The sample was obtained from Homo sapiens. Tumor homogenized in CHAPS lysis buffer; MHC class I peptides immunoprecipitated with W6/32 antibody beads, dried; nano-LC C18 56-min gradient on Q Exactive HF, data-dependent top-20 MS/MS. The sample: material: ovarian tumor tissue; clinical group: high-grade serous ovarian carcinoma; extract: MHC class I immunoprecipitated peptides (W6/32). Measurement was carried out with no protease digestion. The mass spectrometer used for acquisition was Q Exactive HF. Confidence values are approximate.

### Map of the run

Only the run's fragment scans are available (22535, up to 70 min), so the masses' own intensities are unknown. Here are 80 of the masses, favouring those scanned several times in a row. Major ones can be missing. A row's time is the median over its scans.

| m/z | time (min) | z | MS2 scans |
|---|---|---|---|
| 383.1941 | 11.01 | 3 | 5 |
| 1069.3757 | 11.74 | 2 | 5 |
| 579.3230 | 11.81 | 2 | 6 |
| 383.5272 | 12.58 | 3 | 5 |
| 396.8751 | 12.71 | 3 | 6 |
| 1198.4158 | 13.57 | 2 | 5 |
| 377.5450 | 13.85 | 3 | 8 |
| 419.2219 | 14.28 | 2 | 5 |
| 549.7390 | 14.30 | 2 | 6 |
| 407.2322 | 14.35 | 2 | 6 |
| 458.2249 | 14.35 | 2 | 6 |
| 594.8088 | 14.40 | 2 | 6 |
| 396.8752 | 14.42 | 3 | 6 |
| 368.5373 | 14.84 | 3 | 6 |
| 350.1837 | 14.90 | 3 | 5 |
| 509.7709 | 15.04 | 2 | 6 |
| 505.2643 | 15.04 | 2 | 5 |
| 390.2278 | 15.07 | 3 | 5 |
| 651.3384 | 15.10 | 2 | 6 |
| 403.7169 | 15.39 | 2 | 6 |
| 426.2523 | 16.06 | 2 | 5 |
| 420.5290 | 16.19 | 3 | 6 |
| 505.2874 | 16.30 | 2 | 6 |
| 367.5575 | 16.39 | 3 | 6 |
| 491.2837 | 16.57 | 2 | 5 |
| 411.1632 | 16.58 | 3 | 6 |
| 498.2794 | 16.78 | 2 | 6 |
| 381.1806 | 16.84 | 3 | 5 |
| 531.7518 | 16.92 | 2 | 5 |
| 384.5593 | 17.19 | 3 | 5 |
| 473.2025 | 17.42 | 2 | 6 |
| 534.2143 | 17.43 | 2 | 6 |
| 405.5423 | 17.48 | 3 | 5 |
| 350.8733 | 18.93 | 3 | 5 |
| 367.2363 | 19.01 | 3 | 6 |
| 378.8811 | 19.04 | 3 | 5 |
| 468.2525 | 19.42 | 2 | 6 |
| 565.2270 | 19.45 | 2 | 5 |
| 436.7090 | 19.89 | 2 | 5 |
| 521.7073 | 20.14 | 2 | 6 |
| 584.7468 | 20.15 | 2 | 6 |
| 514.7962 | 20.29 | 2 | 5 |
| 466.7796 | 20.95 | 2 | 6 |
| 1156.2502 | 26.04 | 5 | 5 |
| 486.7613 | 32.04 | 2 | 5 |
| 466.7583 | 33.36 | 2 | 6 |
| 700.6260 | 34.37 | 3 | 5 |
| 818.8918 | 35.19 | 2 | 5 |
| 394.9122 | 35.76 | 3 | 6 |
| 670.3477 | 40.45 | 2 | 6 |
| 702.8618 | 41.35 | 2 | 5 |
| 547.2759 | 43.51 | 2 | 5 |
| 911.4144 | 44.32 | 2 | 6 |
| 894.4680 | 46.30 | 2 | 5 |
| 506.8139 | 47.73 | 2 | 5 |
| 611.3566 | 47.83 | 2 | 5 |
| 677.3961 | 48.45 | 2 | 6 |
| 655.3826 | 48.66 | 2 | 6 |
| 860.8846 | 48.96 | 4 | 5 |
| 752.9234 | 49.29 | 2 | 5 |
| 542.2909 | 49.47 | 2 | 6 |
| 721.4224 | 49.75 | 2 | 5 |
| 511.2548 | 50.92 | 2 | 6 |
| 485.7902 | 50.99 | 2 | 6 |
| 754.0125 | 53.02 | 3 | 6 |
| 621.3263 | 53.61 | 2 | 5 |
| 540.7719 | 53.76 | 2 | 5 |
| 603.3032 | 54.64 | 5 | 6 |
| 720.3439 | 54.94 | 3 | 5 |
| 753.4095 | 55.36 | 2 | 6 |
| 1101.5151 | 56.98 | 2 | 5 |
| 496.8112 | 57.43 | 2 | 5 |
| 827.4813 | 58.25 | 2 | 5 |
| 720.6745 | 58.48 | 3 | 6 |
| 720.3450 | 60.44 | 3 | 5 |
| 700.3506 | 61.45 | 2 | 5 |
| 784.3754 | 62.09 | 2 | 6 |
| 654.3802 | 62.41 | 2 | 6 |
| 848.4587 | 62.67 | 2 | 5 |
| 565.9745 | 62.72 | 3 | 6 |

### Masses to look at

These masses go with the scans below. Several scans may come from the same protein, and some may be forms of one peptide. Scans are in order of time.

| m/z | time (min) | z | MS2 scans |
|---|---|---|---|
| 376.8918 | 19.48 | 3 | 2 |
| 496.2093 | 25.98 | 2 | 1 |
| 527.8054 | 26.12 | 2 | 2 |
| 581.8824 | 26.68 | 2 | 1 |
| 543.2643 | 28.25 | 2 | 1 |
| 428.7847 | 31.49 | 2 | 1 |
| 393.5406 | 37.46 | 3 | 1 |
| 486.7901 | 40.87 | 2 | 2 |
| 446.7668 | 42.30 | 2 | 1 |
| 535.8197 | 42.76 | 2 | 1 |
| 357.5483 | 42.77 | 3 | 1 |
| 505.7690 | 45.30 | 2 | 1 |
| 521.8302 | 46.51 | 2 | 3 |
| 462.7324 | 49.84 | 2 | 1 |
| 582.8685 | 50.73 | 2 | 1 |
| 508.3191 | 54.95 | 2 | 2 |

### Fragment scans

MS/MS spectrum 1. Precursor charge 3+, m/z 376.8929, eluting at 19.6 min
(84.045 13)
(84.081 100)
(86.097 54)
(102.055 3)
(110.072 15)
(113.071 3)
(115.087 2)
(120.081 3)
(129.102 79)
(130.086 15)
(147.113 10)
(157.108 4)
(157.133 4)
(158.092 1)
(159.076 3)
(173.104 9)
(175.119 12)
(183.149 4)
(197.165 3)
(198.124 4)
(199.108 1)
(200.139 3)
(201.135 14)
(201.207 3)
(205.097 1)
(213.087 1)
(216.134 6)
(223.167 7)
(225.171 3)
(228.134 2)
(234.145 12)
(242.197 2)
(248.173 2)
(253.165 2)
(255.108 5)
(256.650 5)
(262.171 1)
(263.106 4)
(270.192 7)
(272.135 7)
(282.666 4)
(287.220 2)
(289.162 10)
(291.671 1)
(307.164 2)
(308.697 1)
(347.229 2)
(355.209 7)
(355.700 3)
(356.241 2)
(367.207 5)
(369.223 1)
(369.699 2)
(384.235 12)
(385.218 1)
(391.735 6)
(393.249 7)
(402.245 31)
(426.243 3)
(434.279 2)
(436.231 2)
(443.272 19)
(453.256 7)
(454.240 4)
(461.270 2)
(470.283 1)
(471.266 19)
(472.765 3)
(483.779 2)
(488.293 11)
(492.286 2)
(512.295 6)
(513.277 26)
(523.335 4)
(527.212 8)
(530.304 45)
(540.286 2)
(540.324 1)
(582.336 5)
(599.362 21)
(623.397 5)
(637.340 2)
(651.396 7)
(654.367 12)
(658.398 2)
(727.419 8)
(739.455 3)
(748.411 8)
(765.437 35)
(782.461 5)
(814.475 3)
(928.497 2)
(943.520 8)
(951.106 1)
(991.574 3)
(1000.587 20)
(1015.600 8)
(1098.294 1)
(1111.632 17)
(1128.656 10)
Leading candidate: RLNSKQLNR (99%)
Protein: Testis-expressed protein 10 (TEX10, Q9NXF1)
Annotation: 84.05 (immonium Q-NH3), 84.08 (immonium K-NH3), 86.10 (immonium L/I), 157.11 (y(1)-H2O), 158.09 (y(1)-NH3), 175.12 (y(1)), 242.20 (a(2)), 253.17 (b(2)-NH3), 270.19 (b(2)), 272.14 (y(2)-NH3), 289.16 (y(2)), 291.67 (b(5)-NH3²⁺), 355.21 (b(6)-H2O²⁺), 355.70 (b(6)-NH3²⁺), 356.24 (a(3)), 367.21 (b(3)-NH3), 384.24 (b(3)), 385.22 (y(3)-NH3), 402.25 (y(3)), 443.27 (a(4)), 453.26 (b(4)-H2O), 454.24 (b(4)-NH3), 471.27 (b(4)), 512.30 (y(4)-H2O), 513.28 (y(4)-NH3), 530.30 (y(4)), 582.34 (b(5)-NH3), 599.36 (b(5)), 658.40 (y(5)), 727.42 (b(6)), 1128.66 (precursor)

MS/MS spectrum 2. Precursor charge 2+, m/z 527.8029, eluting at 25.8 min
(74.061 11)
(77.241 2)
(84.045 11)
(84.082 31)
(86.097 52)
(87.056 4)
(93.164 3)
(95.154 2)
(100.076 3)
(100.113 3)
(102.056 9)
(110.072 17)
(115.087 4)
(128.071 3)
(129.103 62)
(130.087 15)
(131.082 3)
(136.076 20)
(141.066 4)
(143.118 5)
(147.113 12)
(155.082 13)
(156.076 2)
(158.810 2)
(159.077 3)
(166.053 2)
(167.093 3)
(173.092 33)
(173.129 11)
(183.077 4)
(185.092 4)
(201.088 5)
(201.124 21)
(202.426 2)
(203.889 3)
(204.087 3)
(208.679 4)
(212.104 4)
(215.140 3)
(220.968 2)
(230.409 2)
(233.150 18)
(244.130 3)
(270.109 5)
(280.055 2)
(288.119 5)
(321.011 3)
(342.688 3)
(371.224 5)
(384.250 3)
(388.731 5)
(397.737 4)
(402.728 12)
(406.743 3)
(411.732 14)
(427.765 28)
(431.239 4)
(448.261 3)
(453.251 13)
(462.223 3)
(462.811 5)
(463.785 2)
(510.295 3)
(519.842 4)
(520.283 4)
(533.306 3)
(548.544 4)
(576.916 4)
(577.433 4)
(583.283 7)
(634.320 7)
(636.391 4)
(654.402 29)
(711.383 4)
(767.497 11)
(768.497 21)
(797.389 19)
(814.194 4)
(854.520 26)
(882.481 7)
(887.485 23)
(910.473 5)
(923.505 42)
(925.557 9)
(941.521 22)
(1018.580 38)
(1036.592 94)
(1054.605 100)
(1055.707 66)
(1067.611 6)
Leading candidate: EASLKRHTL (99%)
Protein: B-cell lymphoma 6 protein (BCL6, P41182)
Annotation: 74.06 (immonium T), 84.05 (immonium E-H2O), 84.08 (immonium K-NH3), 86.10 (immonium L/I), 102.06 (a(1)), 110.07 (immonium H), 173.09 (a(2)), 183.08 (b(2)-H2O), 201.09 (b(2)), 215.14 (y(2)-H2O), 233.15 (y(2)), 270.11 (b(3)-H2O), 288.12 (b(3)), 384.25 (y(6)²⁺), 402.73 (b(7)-H2O²⁺), 411.73 (b(7)²⁺), 427.77 (y(7)²⁺), 453.25 (b(8)-H2O²⁺), 636.39 (y(5)-H2O), 654.40 (y(5)), 767.50 (y(6)), 854.52 (y(7)), 923.51 (b(8)), 925.56 (y(8)), 1054.61 (precursor)

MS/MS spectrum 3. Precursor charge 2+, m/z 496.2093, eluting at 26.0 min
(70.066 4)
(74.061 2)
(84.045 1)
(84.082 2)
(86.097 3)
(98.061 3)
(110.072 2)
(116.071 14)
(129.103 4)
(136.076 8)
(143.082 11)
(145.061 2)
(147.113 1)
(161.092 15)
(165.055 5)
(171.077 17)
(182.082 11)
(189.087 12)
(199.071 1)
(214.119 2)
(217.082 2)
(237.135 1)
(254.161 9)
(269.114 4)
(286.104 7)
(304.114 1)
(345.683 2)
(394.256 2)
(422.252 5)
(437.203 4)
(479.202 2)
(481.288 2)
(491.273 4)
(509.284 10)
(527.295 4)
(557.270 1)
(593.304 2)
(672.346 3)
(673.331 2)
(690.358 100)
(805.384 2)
Leading candidate: SGGSYRDSY (90%)
Protein: RNA-binding motif protein, X chromosome (RBMX, P38159) (or a close relative)
Annotation: 136.08 (immonium Y), 145.06 (b(2)), 182.08 (y(1)), 269.11 (y(2))

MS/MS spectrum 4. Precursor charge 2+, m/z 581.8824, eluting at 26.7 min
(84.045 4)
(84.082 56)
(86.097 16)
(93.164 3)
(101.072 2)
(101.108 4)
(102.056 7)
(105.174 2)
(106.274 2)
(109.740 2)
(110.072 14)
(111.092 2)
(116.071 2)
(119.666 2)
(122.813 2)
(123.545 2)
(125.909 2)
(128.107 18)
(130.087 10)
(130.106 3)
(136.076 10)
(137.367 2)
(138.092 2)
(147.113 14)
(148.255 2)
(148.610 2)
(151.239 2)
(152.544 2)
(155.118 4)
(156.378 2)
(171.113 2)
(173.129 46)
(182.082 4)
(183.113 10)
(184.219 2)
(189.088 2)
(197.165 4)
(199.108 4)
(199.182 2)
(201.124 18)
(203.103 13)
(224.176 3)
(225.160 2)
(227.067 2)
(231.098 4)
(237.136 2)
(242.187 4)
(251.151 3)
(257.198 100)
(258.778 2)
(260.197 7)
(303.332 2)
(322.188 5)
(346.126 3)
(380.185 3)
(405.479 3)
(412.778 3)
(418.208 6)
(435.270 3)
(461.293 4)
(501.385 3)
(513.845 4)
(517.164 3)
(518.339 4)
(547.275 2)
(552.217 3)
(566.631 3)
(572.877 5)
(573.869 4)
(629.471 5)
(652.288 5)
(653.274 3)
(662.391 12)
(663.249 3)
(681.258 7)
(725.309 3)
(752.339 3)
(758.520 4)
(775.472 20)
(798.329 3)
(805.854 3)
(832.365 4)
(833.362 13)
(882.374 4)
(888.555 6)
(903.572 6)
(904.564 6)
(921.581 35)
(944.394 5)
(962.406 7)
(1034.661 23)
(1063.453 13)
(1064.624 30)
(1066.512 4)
Leading candidate: KLYEKKLLK (98%)
Protein: Lamina-associated polypeptide 2, isoform alpha (TMPO, P42166) (or a close relative)
Annotation: 84.05 (immonium E-H2O), 84.08 (immonium K-NH3), 86.10 (immonium L/I), 101.11 (a(1)), 102.06 (immonium E), 130.09 (y(1)-NH3), 136.08 (immonium Y), 147.11 (y(1)), 224.18 (b(2)-H2O), 225.16 (b(2)-NH3), 242.19 (b(2)), 260.20 (y(2)), 461.29 (y(7)²⁺), 501.39 (y(4)), 572.88 (precursor-H2O²⁺), 629.47 (y(5)), 662.39 (b(5)), 758.52 (y(6)), 903.57 (b(7)), 904.56 (y(7)-NH3), 921.58 (y(7)), 1034.66 (y(8))

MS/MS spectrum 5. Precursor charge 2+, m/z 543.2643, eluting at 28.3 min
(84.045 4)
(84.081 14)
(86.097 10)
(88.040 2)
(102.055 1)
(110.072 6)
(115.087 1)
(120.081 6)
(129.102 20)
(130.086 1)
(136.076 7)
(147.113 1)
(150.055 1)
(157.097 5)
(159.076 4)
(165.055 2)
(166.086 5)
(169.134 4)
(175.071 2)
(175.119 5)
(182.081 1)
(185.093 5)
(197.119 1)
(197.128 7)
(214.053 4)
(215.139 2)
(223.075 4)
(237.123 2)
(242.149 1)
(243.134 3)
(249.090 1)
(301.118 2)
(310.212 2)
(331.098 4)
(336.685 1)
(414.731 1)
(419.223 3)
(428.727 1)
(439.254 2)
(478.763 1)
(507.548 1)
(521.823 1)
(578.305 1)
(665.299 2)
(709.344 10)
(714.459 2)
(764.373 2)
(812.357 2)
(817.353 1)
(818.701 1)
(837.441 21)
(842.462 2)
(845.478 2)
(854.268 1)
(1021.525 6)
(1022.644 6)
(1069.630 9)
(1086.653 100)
Leading candidate: TM[+15.9949]KMRGQAF (99%)
Protein: U2 small nuclear ribonucleoprotein B'' (SNRPB2, P08579)
Annotation: 84.05 (immonium Q-NH3), 84.08 (immonium K-NH3), 120.08 (immonium F), 166.09 (y(1)), 185.09 (b(2)-CH4SO), 237.12 (y(2)), 249.09 (b(2)), 419.22 (y(7)²⁺), 578.31 (y(5)), 709.34 (y(6)), 837.44 (y(7))

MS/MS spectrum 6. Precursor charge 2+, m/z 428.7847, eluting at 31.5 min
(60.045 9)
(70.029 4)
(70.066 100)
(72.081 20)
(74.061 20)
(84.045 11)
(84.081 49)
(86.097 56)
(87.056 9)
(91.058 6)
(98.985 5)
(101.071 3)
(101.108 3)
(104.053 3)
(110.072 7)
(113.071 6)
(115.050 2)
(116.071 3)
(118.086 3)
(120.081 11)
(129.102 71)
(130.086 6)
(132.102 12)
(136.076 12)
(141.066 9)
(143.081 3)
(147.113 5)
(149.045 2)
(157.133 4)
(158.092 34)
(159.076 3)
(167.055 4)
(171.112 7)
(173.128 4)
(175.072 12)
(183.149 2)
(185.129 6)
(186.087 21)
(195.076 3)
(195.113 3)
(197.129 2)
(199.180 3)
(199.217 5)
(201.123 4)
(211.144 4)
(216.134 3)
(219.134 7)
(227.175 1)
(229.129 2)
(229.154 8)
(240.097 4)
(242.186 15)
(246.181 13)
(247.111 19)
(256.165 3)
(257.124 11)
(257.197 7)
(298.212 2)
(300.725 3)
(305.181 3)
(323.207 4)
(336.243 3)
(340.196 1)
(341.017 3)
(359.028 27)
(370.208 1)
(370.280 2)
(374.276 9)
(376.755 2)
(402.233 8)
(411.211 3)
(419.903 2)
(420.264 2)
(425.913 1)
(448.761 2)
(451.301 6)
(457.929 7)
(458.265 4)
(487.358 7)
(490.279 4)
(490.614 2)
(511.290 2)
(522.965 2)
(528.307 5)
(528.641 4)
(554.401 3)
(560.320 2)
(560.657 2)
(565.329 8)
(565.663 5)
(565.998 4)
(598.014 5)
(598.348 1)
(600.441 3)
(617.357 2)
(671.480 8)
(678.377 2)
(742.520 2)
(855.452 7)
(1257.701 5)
Leading candidate: NAAILKKV (99%)
Protein: S-phase kinase-associated protein 1 (SKP1, P63208)
Annotation: 72.08 (immonium V), 84.08 (immonium K-NH3), 86.10 (immonium L/I), 87.06 (a(1)), 101.11 (immonium K), 118.09 (y(1)), 158.09 (a(2)), 186.09 (b(2)), 229.13 (a(3)), 229.15 (y(2)-NH3), 240.10 (b(3)-NH3), 246.18 (y(2)), 256.17 (internal AAI), 257.12 (b(3)), 298.21 (internal AIL), 300.73 (y(5)²⁺), 336.24 (y(6)²⁺), 370.21 (b(4)), 370.28 (internal LKK), 374.28 (y(3)), 487.36 (y(4)), 600.44 (y(5)), 671.48 (y(6)), 742.52 (y(7))

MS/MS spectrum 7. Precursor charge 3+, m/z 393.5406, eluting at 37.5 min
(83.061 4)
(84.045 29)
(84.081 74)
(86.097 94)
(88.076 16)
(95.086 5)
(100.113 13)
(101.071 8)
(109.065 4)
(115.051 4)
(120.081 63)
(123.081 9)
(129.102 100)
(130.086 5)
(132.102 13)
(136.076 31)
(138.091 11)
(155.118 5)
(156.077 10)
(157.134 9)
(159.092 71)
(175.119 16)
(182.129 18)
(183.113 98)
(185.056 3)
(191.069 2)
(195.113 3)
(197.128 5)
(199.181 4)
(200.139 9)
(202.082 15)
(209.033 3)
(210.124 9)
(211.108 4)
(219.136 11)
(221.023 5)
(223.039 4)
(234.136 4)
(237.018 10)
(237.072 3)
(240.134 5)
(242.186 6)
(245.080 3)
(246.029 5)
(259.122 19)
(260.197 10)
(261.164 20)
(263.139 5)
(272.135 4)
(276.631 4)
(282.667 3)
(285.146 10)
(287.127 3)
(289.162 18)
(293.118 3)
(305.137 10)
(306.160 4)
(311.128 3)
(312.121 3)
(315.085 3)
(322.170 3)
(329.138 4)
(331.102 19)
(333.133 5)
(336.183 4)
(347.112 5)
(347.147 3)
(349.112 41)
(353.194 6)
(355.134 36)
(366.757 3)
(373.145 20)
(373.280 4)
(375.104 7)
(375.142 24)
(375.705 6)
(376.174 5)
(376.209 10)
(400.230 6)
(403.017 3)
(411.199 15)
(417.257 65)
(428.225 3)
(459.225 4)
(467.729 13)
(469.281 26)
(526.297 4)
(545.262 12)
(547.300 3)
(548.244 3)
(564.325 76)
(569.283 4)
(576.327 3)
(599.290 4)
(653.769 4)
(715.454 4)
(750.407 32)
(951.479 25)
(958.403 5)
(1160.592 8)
Leading candidate: QVSNWFKNR (99%)
Protein: Homeobox protein SIX1 (SIX1, Q15475) (or a close relative)
Annotation: 84.05 (immonium Q-NH3), 84.08 (immonium K-NH3), 101.07 (a(1)), 120.08 (immonium F), 159.09 (immonium W), 175.12 (y(1)), 200.14 (a(2)), 210.12 (b(2)-H2O), 211.11 (b(2)-NH3), 272.14 (y(2)-NH3), 282.67 (y(4)²⁺), 289.16 (y(2)), 375.71 (y(5)²⁺), 400.23 (y(3)-NH3), 411.20 (b(4)-H2O), 417.26 (y(3)), 467.73 (y(7)-NH3²⁺), 547.30 (y(4)-NH3), 564.33 (y(4)), 750.41 (y(5)), 951.48 (y(7))

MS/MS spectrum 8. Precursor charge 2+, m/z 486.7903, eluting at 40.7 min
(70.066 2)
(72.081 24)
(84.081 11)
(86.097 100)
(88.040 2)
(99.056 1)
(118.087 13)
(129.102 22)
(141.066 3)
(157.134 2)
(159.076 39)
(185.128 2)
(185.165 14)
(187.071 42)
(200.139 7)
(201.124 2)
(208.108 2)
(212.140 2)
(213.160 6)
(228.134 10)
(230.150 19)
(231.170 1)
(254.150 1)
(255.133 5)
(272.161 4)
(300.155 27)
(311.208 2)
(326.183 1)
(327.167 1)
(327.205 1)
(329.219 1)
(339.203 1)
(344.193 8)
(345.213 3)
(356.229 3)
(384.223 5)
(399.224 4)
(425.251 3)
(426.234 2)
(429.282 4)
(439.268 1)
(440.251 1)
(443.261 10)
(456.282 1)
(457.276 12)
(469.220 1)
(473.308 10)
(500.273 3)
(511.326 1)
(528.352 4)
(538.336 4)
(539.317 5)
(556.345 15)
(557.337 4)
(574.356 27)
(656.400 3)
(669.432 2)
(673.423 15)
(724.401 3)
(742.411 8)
Leading candidate: DALVTKNLV (99%)
Protein: rRNA 2'-O-methyltransferase fibrillarin (FBL, P22087)
Annotation: 72.08 (immonium V), 84.08 (immonium K-NH3), 86.10 (immonium L/I), 88.04 (a(1)), 118.09 (y(1)), 157.13 (internal AL-CO), 159.08 (a(2)), 185.13 (internal AL), 187.07 (b(2)), 200.14 (internal NL-CO), 201.12 (internal VT), 212.14 (internal TK-H2O), 213.16 (y(2)-H2O), 228.13 (internal NL), 230.15 (internal TK), 231.17 (y(2)), 272.16 (a(3)), 300.16 (b(3)), 311.21 (internal VTK-H2O), 326.18 (internal TKN-H2O), 327.21 (y(3)-H2O), 329.22 (internal VTK), 344.19 (internal TKN), 345.21 (y(3)), 356.23 (internal KNL), 399.22 (b(4)), 443.26 (internal VTKN), 456.28 (y(4)-NH3), 457.28 (internal TKNL), 473.31 (y(4)), 500.27 (b(5)), 556.35 (y(5)-H2O), 574.36 (y(5)), 656.40 (y(6)-NH3), 673.42 (y(6)), 724.40 (b(7)-H2O), 742.41 (b(7))

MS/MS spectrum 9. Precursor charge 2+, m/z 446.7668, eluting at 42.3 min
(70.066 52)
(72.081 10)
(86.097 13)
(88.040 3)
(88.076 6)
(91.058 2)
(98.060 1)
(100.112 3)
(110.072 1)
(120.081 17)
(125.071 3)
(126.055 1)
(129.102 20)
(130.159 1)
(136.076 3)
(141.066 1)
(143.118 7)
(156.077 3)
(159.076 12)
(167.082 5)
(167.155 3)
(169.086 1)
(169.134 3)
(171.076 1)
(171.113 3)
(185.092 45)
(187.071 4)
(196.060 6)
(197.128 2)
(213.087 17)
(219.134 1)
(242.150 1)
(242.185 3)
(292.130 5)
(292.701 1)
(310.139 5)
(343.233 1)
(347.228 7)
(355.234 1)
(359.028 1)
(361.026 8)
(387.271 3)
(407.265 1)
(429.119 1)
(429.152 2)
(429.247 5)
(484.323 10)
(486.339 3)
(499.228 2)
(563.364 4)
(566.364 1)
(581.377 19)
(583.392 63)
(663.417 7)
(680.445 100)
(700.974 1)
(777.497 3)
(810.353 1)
Leading candidate: DPPPVLRV (99%)
Protein: Ensconsin (MAP7, Q14244)
Annotation: 70.07 (immonium P), 72.08 (immonium V), 86.10 (immonium L/I), 88.04 (a(1)), 169.13 (internal PV-CO), 185.09 (a(2)), 197.13 (internal PV), 213.09 (b(2)), 292.13 (b(3)-H2O), 310.14 (b(3)), 387.27 (y(3)), 407.27 (internal PPVL), 486.34 (y(4)), 563.36 (internal PPVLR), 566.36 (y(5)-NH3), 583.39 (y(5)), 663.42 (y(6)-NH3), 680.45 (y(6)), 777.50 (y(7))

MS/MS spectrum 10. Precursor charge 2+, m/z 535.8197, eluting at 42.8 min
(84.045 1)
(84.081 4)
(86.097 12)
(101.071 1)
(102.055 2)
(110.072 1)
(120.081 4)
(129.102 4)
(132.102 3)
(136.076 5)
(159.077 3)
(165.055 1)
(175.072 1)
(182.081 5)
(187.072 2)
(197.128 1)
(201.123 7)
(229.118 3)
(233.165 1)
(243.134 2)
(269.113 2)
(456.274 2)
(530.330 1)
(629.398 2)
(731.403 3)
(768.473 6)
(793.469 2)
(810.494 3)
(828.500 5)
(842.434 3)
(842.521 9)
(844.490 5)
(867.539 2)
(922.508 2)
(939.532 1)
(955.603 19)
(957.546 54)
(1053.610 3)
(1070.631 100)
Leading candidate: DAVRVLREI (99%)
Protein: Segment polarity protein dishevelled homolog DVL-3 (DVL3, Q92997) (or a close relative)
Annotation: 84.05 (immonium E-H2O), 86.10 (immonium L/I), 102.06 (immonium E), 132.10 (y(1)), 159.08 (a(2)), 187.07 (b(2)), 243.13 (y(2)-H2O), 530.33 (y(4)), 629.40 (y(5)), 768.47 (y(6)-NH3), 793.47 (b(7)-NH3), 810.49 (b(7)), 867.54 (y(7)-NH3), 922.51 (b(8)-NH3), 939.53 (b(8)), 955.60 (y(8)), 1070.63 (precursor)

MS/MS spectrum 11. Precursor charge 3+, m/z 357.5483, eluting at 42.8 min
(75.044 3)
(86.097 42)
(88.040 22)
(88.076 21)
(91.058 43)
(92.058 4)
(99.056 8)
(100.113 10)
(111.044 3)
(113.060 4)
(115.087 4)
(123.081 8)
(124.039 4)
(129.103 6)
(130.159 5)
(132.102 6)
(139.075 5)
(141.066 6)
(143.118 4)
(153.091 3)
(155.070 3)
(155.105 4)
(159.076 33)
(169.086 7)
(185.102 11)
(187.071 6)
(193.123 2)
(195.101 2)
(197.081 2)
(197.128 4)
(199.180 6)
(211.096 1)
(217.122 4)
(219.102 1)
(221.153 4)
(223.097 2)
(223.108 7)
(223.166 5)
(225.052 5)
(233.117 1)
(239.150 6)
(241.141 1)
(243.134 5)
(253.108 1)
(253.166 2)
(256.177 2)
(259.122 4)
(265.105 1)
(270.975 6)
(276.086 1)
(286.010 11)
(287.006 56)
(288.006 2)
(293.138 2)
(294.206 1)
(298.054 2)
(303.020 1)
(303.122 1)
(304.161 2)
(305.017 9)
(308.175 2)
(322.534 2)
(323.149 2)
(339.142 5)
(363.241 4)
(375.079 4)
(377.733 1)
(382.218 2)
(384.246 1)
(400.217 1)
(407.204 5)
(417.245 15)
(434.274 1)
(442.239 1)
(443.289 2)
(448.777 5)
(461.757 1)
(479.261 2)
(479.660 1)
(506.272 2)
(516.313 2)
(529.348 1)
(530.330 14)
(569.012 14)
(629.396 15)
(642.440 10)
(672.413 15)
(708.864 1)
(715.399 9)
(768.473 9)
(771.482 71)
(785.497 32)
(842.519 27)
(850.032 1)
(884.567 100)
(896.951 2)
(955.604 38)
The same neutral mass as scan 10, in a different charge state and at about the same time. The peaks in common include scan 10's b(2), y(1), y(4), y(5) and y(8).
Leading candidate: DAVRVLREI (99%)
Protein: Segment polarity protein dishevelled homolog DVL-3 (DVL3, Q92997) (or a close relative)
Annotation: 86.10 (immonium L/I), 88.04 (a(1)), 132.10 (y(1)), 159.08 (a(2)), 187.07 (b(2)), 243.13 (y(2)-H2O), 384.25 (y(6)-H2O²⁺), 400.22 (y(3)-NH3), 417.25 (y(3)), 434.27 (y(7)-NH3²⁺), 442.24 (b(4)), 461.76 (b(8)-NH3²⁺), 530.33 (y(4)), 629.40 (y(5)), 768.47 (y(6)-NH3), 785.50 (y(6)), 884.57 (y(7)), 955.60 (y(8))

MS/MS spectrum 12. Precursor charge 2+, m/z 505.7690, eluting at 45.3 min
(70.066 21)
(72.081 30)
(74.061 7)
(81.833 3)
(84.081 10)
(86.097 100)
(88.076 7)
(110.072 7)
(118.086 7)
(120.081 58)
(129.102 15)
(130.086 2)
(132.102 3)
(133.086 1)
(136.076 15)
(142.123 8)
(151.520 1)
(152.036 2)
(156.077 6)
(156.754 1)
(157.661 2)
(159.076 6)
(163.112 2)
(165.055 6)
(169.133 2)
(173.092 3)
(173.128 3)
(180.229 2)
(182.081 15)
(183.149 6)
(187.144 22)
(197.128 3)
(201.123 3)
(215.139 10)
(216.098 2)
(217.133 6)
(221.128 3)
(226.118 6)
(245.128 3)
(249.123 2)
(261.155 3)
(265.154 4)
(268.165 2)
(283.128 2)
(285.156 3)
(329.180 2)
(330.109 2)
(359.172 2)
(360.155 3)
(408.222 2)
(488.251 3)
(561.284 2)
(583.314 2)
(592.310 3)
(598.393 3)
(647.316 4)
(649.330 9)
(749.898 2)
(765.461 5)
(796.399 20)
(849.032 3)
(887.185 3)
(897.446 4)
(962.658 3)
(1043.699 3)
Leading candidate: ITFGSPFNK (98%)
Protein: ATP-binding cassette sub-family C member 9 (ABCC9, O60706)
Annotation: 70.07 (immonium P), 74.06 (immonium T), 84.08 (immonium K-NH3), 86.10 (immonium L/I), 120.08 (immonium F), 129.10 (y(1)-H2O), 130.09 (y(1)-NH3), 187.14 (a(2)), 197.13 (b(2)-H2O), 215.14 (b(2)), 217.13 (internal PF-CO), 221.13 (internal TF-CO), 245.13 (internal PF), 249.12 (internal TF), 261.16 (y(2)), 359.17 (internal PFN), 408.22 (y(3)), 488.25 (b(5)-H2O), 592.31 (y(5)), 649.33 (y(6)), 796.40 (y(7)), 897.45 (y(8))

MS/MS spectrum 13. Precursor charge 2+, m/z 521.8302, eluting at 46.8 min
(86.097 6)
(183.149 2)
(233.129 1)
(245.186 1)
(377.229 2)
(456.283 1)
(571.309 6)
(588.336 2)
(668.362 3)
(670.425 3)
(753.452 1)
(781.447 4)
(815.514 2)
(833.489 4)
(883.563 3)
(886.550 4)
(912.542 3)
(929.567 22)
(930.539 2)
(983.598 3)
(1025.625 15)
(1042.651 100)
Leading candidate: RAFGRPILL (90%)
Protein: ATP-binding cassette sub-family C member 9 (ABCC9, O60706)
Annotation: 86.10 (immonium L/I), 245.19 (y(2)), 456.28 (b(8)²⁺), 571.31 (b(5)-NH3), 588.34 (b(5)), 668.36 (b(6)-NH3), 781.45 (b(7)-NH3), 815.51 (y(7)), 886.55 (y(8)), 1042.65 (precursor)

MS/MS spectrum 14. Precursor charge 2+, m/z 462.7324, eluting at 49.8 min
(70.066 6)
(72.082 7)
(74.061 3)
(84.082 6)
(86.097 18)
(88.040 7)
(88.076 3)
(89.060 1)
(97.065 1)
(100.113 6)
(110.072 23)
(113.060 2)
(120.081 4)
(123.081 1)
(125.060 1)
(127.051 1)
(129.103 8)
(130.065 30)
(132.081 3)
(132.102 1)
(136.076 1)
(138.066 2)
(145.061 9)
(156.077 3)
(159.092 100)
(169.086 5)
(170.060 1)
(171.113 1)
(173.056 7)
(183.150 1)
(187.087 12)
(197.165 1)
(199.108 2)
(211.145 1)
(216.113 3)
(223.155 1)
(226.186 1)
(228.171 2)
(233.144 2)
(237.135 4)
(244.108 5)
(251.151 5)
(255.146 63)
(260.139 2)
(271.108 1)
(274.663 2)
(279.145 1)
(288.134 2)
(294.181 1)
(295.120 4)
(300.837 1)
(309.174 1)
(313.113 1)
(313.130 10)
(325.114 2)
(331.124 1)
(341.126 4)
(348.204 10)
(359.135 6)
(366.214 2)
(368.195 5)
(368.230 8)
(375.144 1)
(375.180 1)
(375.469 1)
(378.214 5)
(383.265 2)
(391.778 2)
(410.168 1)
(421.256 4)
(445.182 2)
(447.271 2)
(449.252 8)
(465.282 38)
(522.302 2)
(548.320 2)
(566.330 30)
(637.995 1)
Leading candidate: DGWTPLHV (98%)
Protein: Ankyrin repeat and SOCS box protein 7 (ASB7, Q9H672)
Annotation: 70.07 (immonium P), 72.08 (immonium V), 74.06 (immonium T), 86.10 (immonium L/I), 88.04 (a(1)), 110.07 (immonium H), 145.06 (a(2)), 159.09 (immonium W), 171.11 (internal TP-CO), 173.06 (b(2)), 183.15 (internal PL-CO), 199.11 (internal TP), 211.15 (internal PL), 216.11 (internal GW-CO), 223.16 (internal LH-CO), 233.14 (y(4)²⁺), 237.14 (y(2)-H2O), 244.11 (internal GW), 251.15 (internal LH), 255.15 (y(2)), 260.14 (internal WT-CO), 274.66 (y(5)-H2O²⁺), 288.13 (internal WT), 341.13 (b(3)-H2O), 348.20 (internal PLH), 359.14 (b(3)), 368.23 (y(3)), 447.27 (y(4)-H2O), 449.25 (internal TPLH), 465.28 (y(4)), 548.32 (y(5)-H2O), 566.33 (y(5))

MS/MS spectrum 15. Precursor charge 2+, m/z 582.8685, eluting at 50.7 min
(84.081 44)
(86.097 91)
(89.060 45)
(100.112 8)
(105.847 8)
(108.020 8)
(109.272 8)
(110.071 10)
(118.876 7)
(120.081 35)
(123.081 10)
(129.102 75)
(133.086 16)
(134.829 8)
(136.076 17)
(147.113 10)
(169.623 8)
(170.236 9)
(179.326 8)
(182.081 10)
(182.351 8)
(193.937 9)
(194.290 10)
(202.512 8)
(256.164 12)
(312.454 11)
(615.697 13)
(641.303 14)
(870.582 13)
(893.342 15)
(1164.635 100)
Leading candidate: no reliable match

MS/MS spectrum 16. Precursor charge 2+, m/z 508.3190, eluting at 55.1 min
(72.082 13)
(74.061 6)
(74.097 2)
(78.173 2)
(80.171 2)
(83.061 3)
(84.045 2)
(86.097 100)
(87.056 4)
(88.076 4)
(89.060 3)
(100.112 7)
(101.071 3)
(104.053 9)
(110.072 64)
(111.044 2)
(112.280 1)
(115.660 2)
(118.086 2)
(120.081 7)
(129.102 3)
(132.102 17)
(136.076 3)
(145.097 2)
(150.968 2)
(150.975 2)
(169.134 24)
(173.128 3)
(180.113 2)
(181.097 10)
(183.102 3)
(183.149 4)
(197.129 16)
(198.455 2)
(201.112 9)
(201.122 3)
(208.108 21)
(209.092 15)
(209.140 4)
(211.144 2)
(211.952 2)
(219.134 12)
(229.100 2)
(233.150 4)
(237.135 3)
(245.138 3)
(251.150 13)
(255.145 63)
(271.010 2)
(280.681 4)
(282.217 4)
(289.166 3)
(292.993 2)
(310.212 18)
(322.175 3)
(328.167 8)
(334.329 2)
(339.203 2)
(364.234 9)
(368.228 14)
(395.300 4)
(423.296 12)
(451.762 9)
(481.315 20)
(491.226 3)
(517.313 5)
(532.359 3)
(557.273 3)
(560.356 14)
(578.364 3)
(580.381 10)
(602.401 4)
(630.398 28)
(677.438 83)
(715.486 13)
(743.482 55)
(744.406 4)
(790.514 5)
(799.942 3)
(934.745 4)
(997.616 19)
Leading candidate: QPLPVILHV (99%)
Protein: Activating transcription factor 7-interacting protein 1 (ATF7IP, Q6VMQ6)
Annotation: 72.08 (immonium V), 84.05 (immonium Q-NH3), 86.10 (immonium L/I), 101.07 (a(1)), 110.07 (immonium H), 118.09 (y(1)), 169.13 (internal PV-CO), 183.15 (internal PL-CO), 197.13 (internal PV), 208.11 (b(2)-H2O), 209.09 (b(2)-NH3), 211.14 (internal PL), 237.14 (y(2)-H2O), 251.15 (internal LH), 255.15 (y(2)), 310.21 (internal LPV), 322.18 (b(3)-NH3), 339.20 (b(3)), 364.23 (internal ILH), 368.23 (y(3)), 423.30 (internal LPVI), 481.32 (y(4)), 517.31 (b(5)-H2O), 560.36 (internal PVILH), 580.38 (y(5)), 630.40 (b(6)-H2O), 677.44 (y(6)), 743.48 (b(7)-H2O), 790.51 (y(7))

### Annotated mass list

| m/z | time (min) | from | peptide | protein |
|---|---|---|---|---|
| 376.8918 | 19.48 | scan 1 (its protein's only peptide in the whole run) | RLNSKQLNR | TEX10 (rests on one peptide) |
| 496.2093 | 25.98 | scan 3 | SGGSYRDSY | RBMX (or a close relative) |
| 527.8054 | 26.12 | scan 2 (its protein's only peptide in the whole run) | EASLKRHTL | BCL6 (rests on one peptide) |
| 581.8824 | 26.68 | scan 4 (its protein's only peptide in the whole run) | KLYEKKLLK | TMPO (or a close relative) (rests on one peptide) |
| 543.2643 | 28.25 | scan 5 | TM[+15.9949]KMRGQAF | SNRPB2 |
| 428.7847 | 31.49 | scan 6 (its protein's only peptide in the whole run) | NAAILKKV | SKP1 (rests on one peptide) |
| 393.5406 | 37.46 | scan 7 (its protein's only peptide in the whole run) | QVSNWFKNR | SIX1 (or a close relative) (rests on one peptide) |
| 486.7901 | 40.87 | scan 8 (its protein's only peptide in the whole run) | DALVTKNLV | FBL (rests on one peptide) |
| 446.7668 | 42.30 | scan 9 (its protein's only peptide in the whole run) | DPPPVLRV | MAP7 (rests on one peptide) |
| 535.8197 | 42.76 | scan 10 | DAVRVLREI | DVL3 (or a close relative) |
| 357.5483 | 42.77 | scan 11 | DAVRVLREI | DVL3 (or a close relative) |
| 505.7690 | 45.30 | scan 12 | ITFGSPFNK | ABCC9 |
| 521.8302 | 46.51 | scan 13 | RAFGRPILL | ABCC9 |
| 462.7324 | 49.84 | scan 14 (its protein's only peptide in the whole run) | DGWTPLHV | ASB7 (rests on one peptide) |
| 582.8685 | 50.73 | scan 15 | unlabelled | - |
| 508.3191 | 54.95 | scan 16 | QPLPVILHV | ATF7IP |

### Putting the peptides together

- Scans 12 and 13: 2 peptides of ATP-binding cassette sub-family C member 9 (ABCC9, O60706). These scans cover residues 291-299 and 770-778 of its 1549 residues.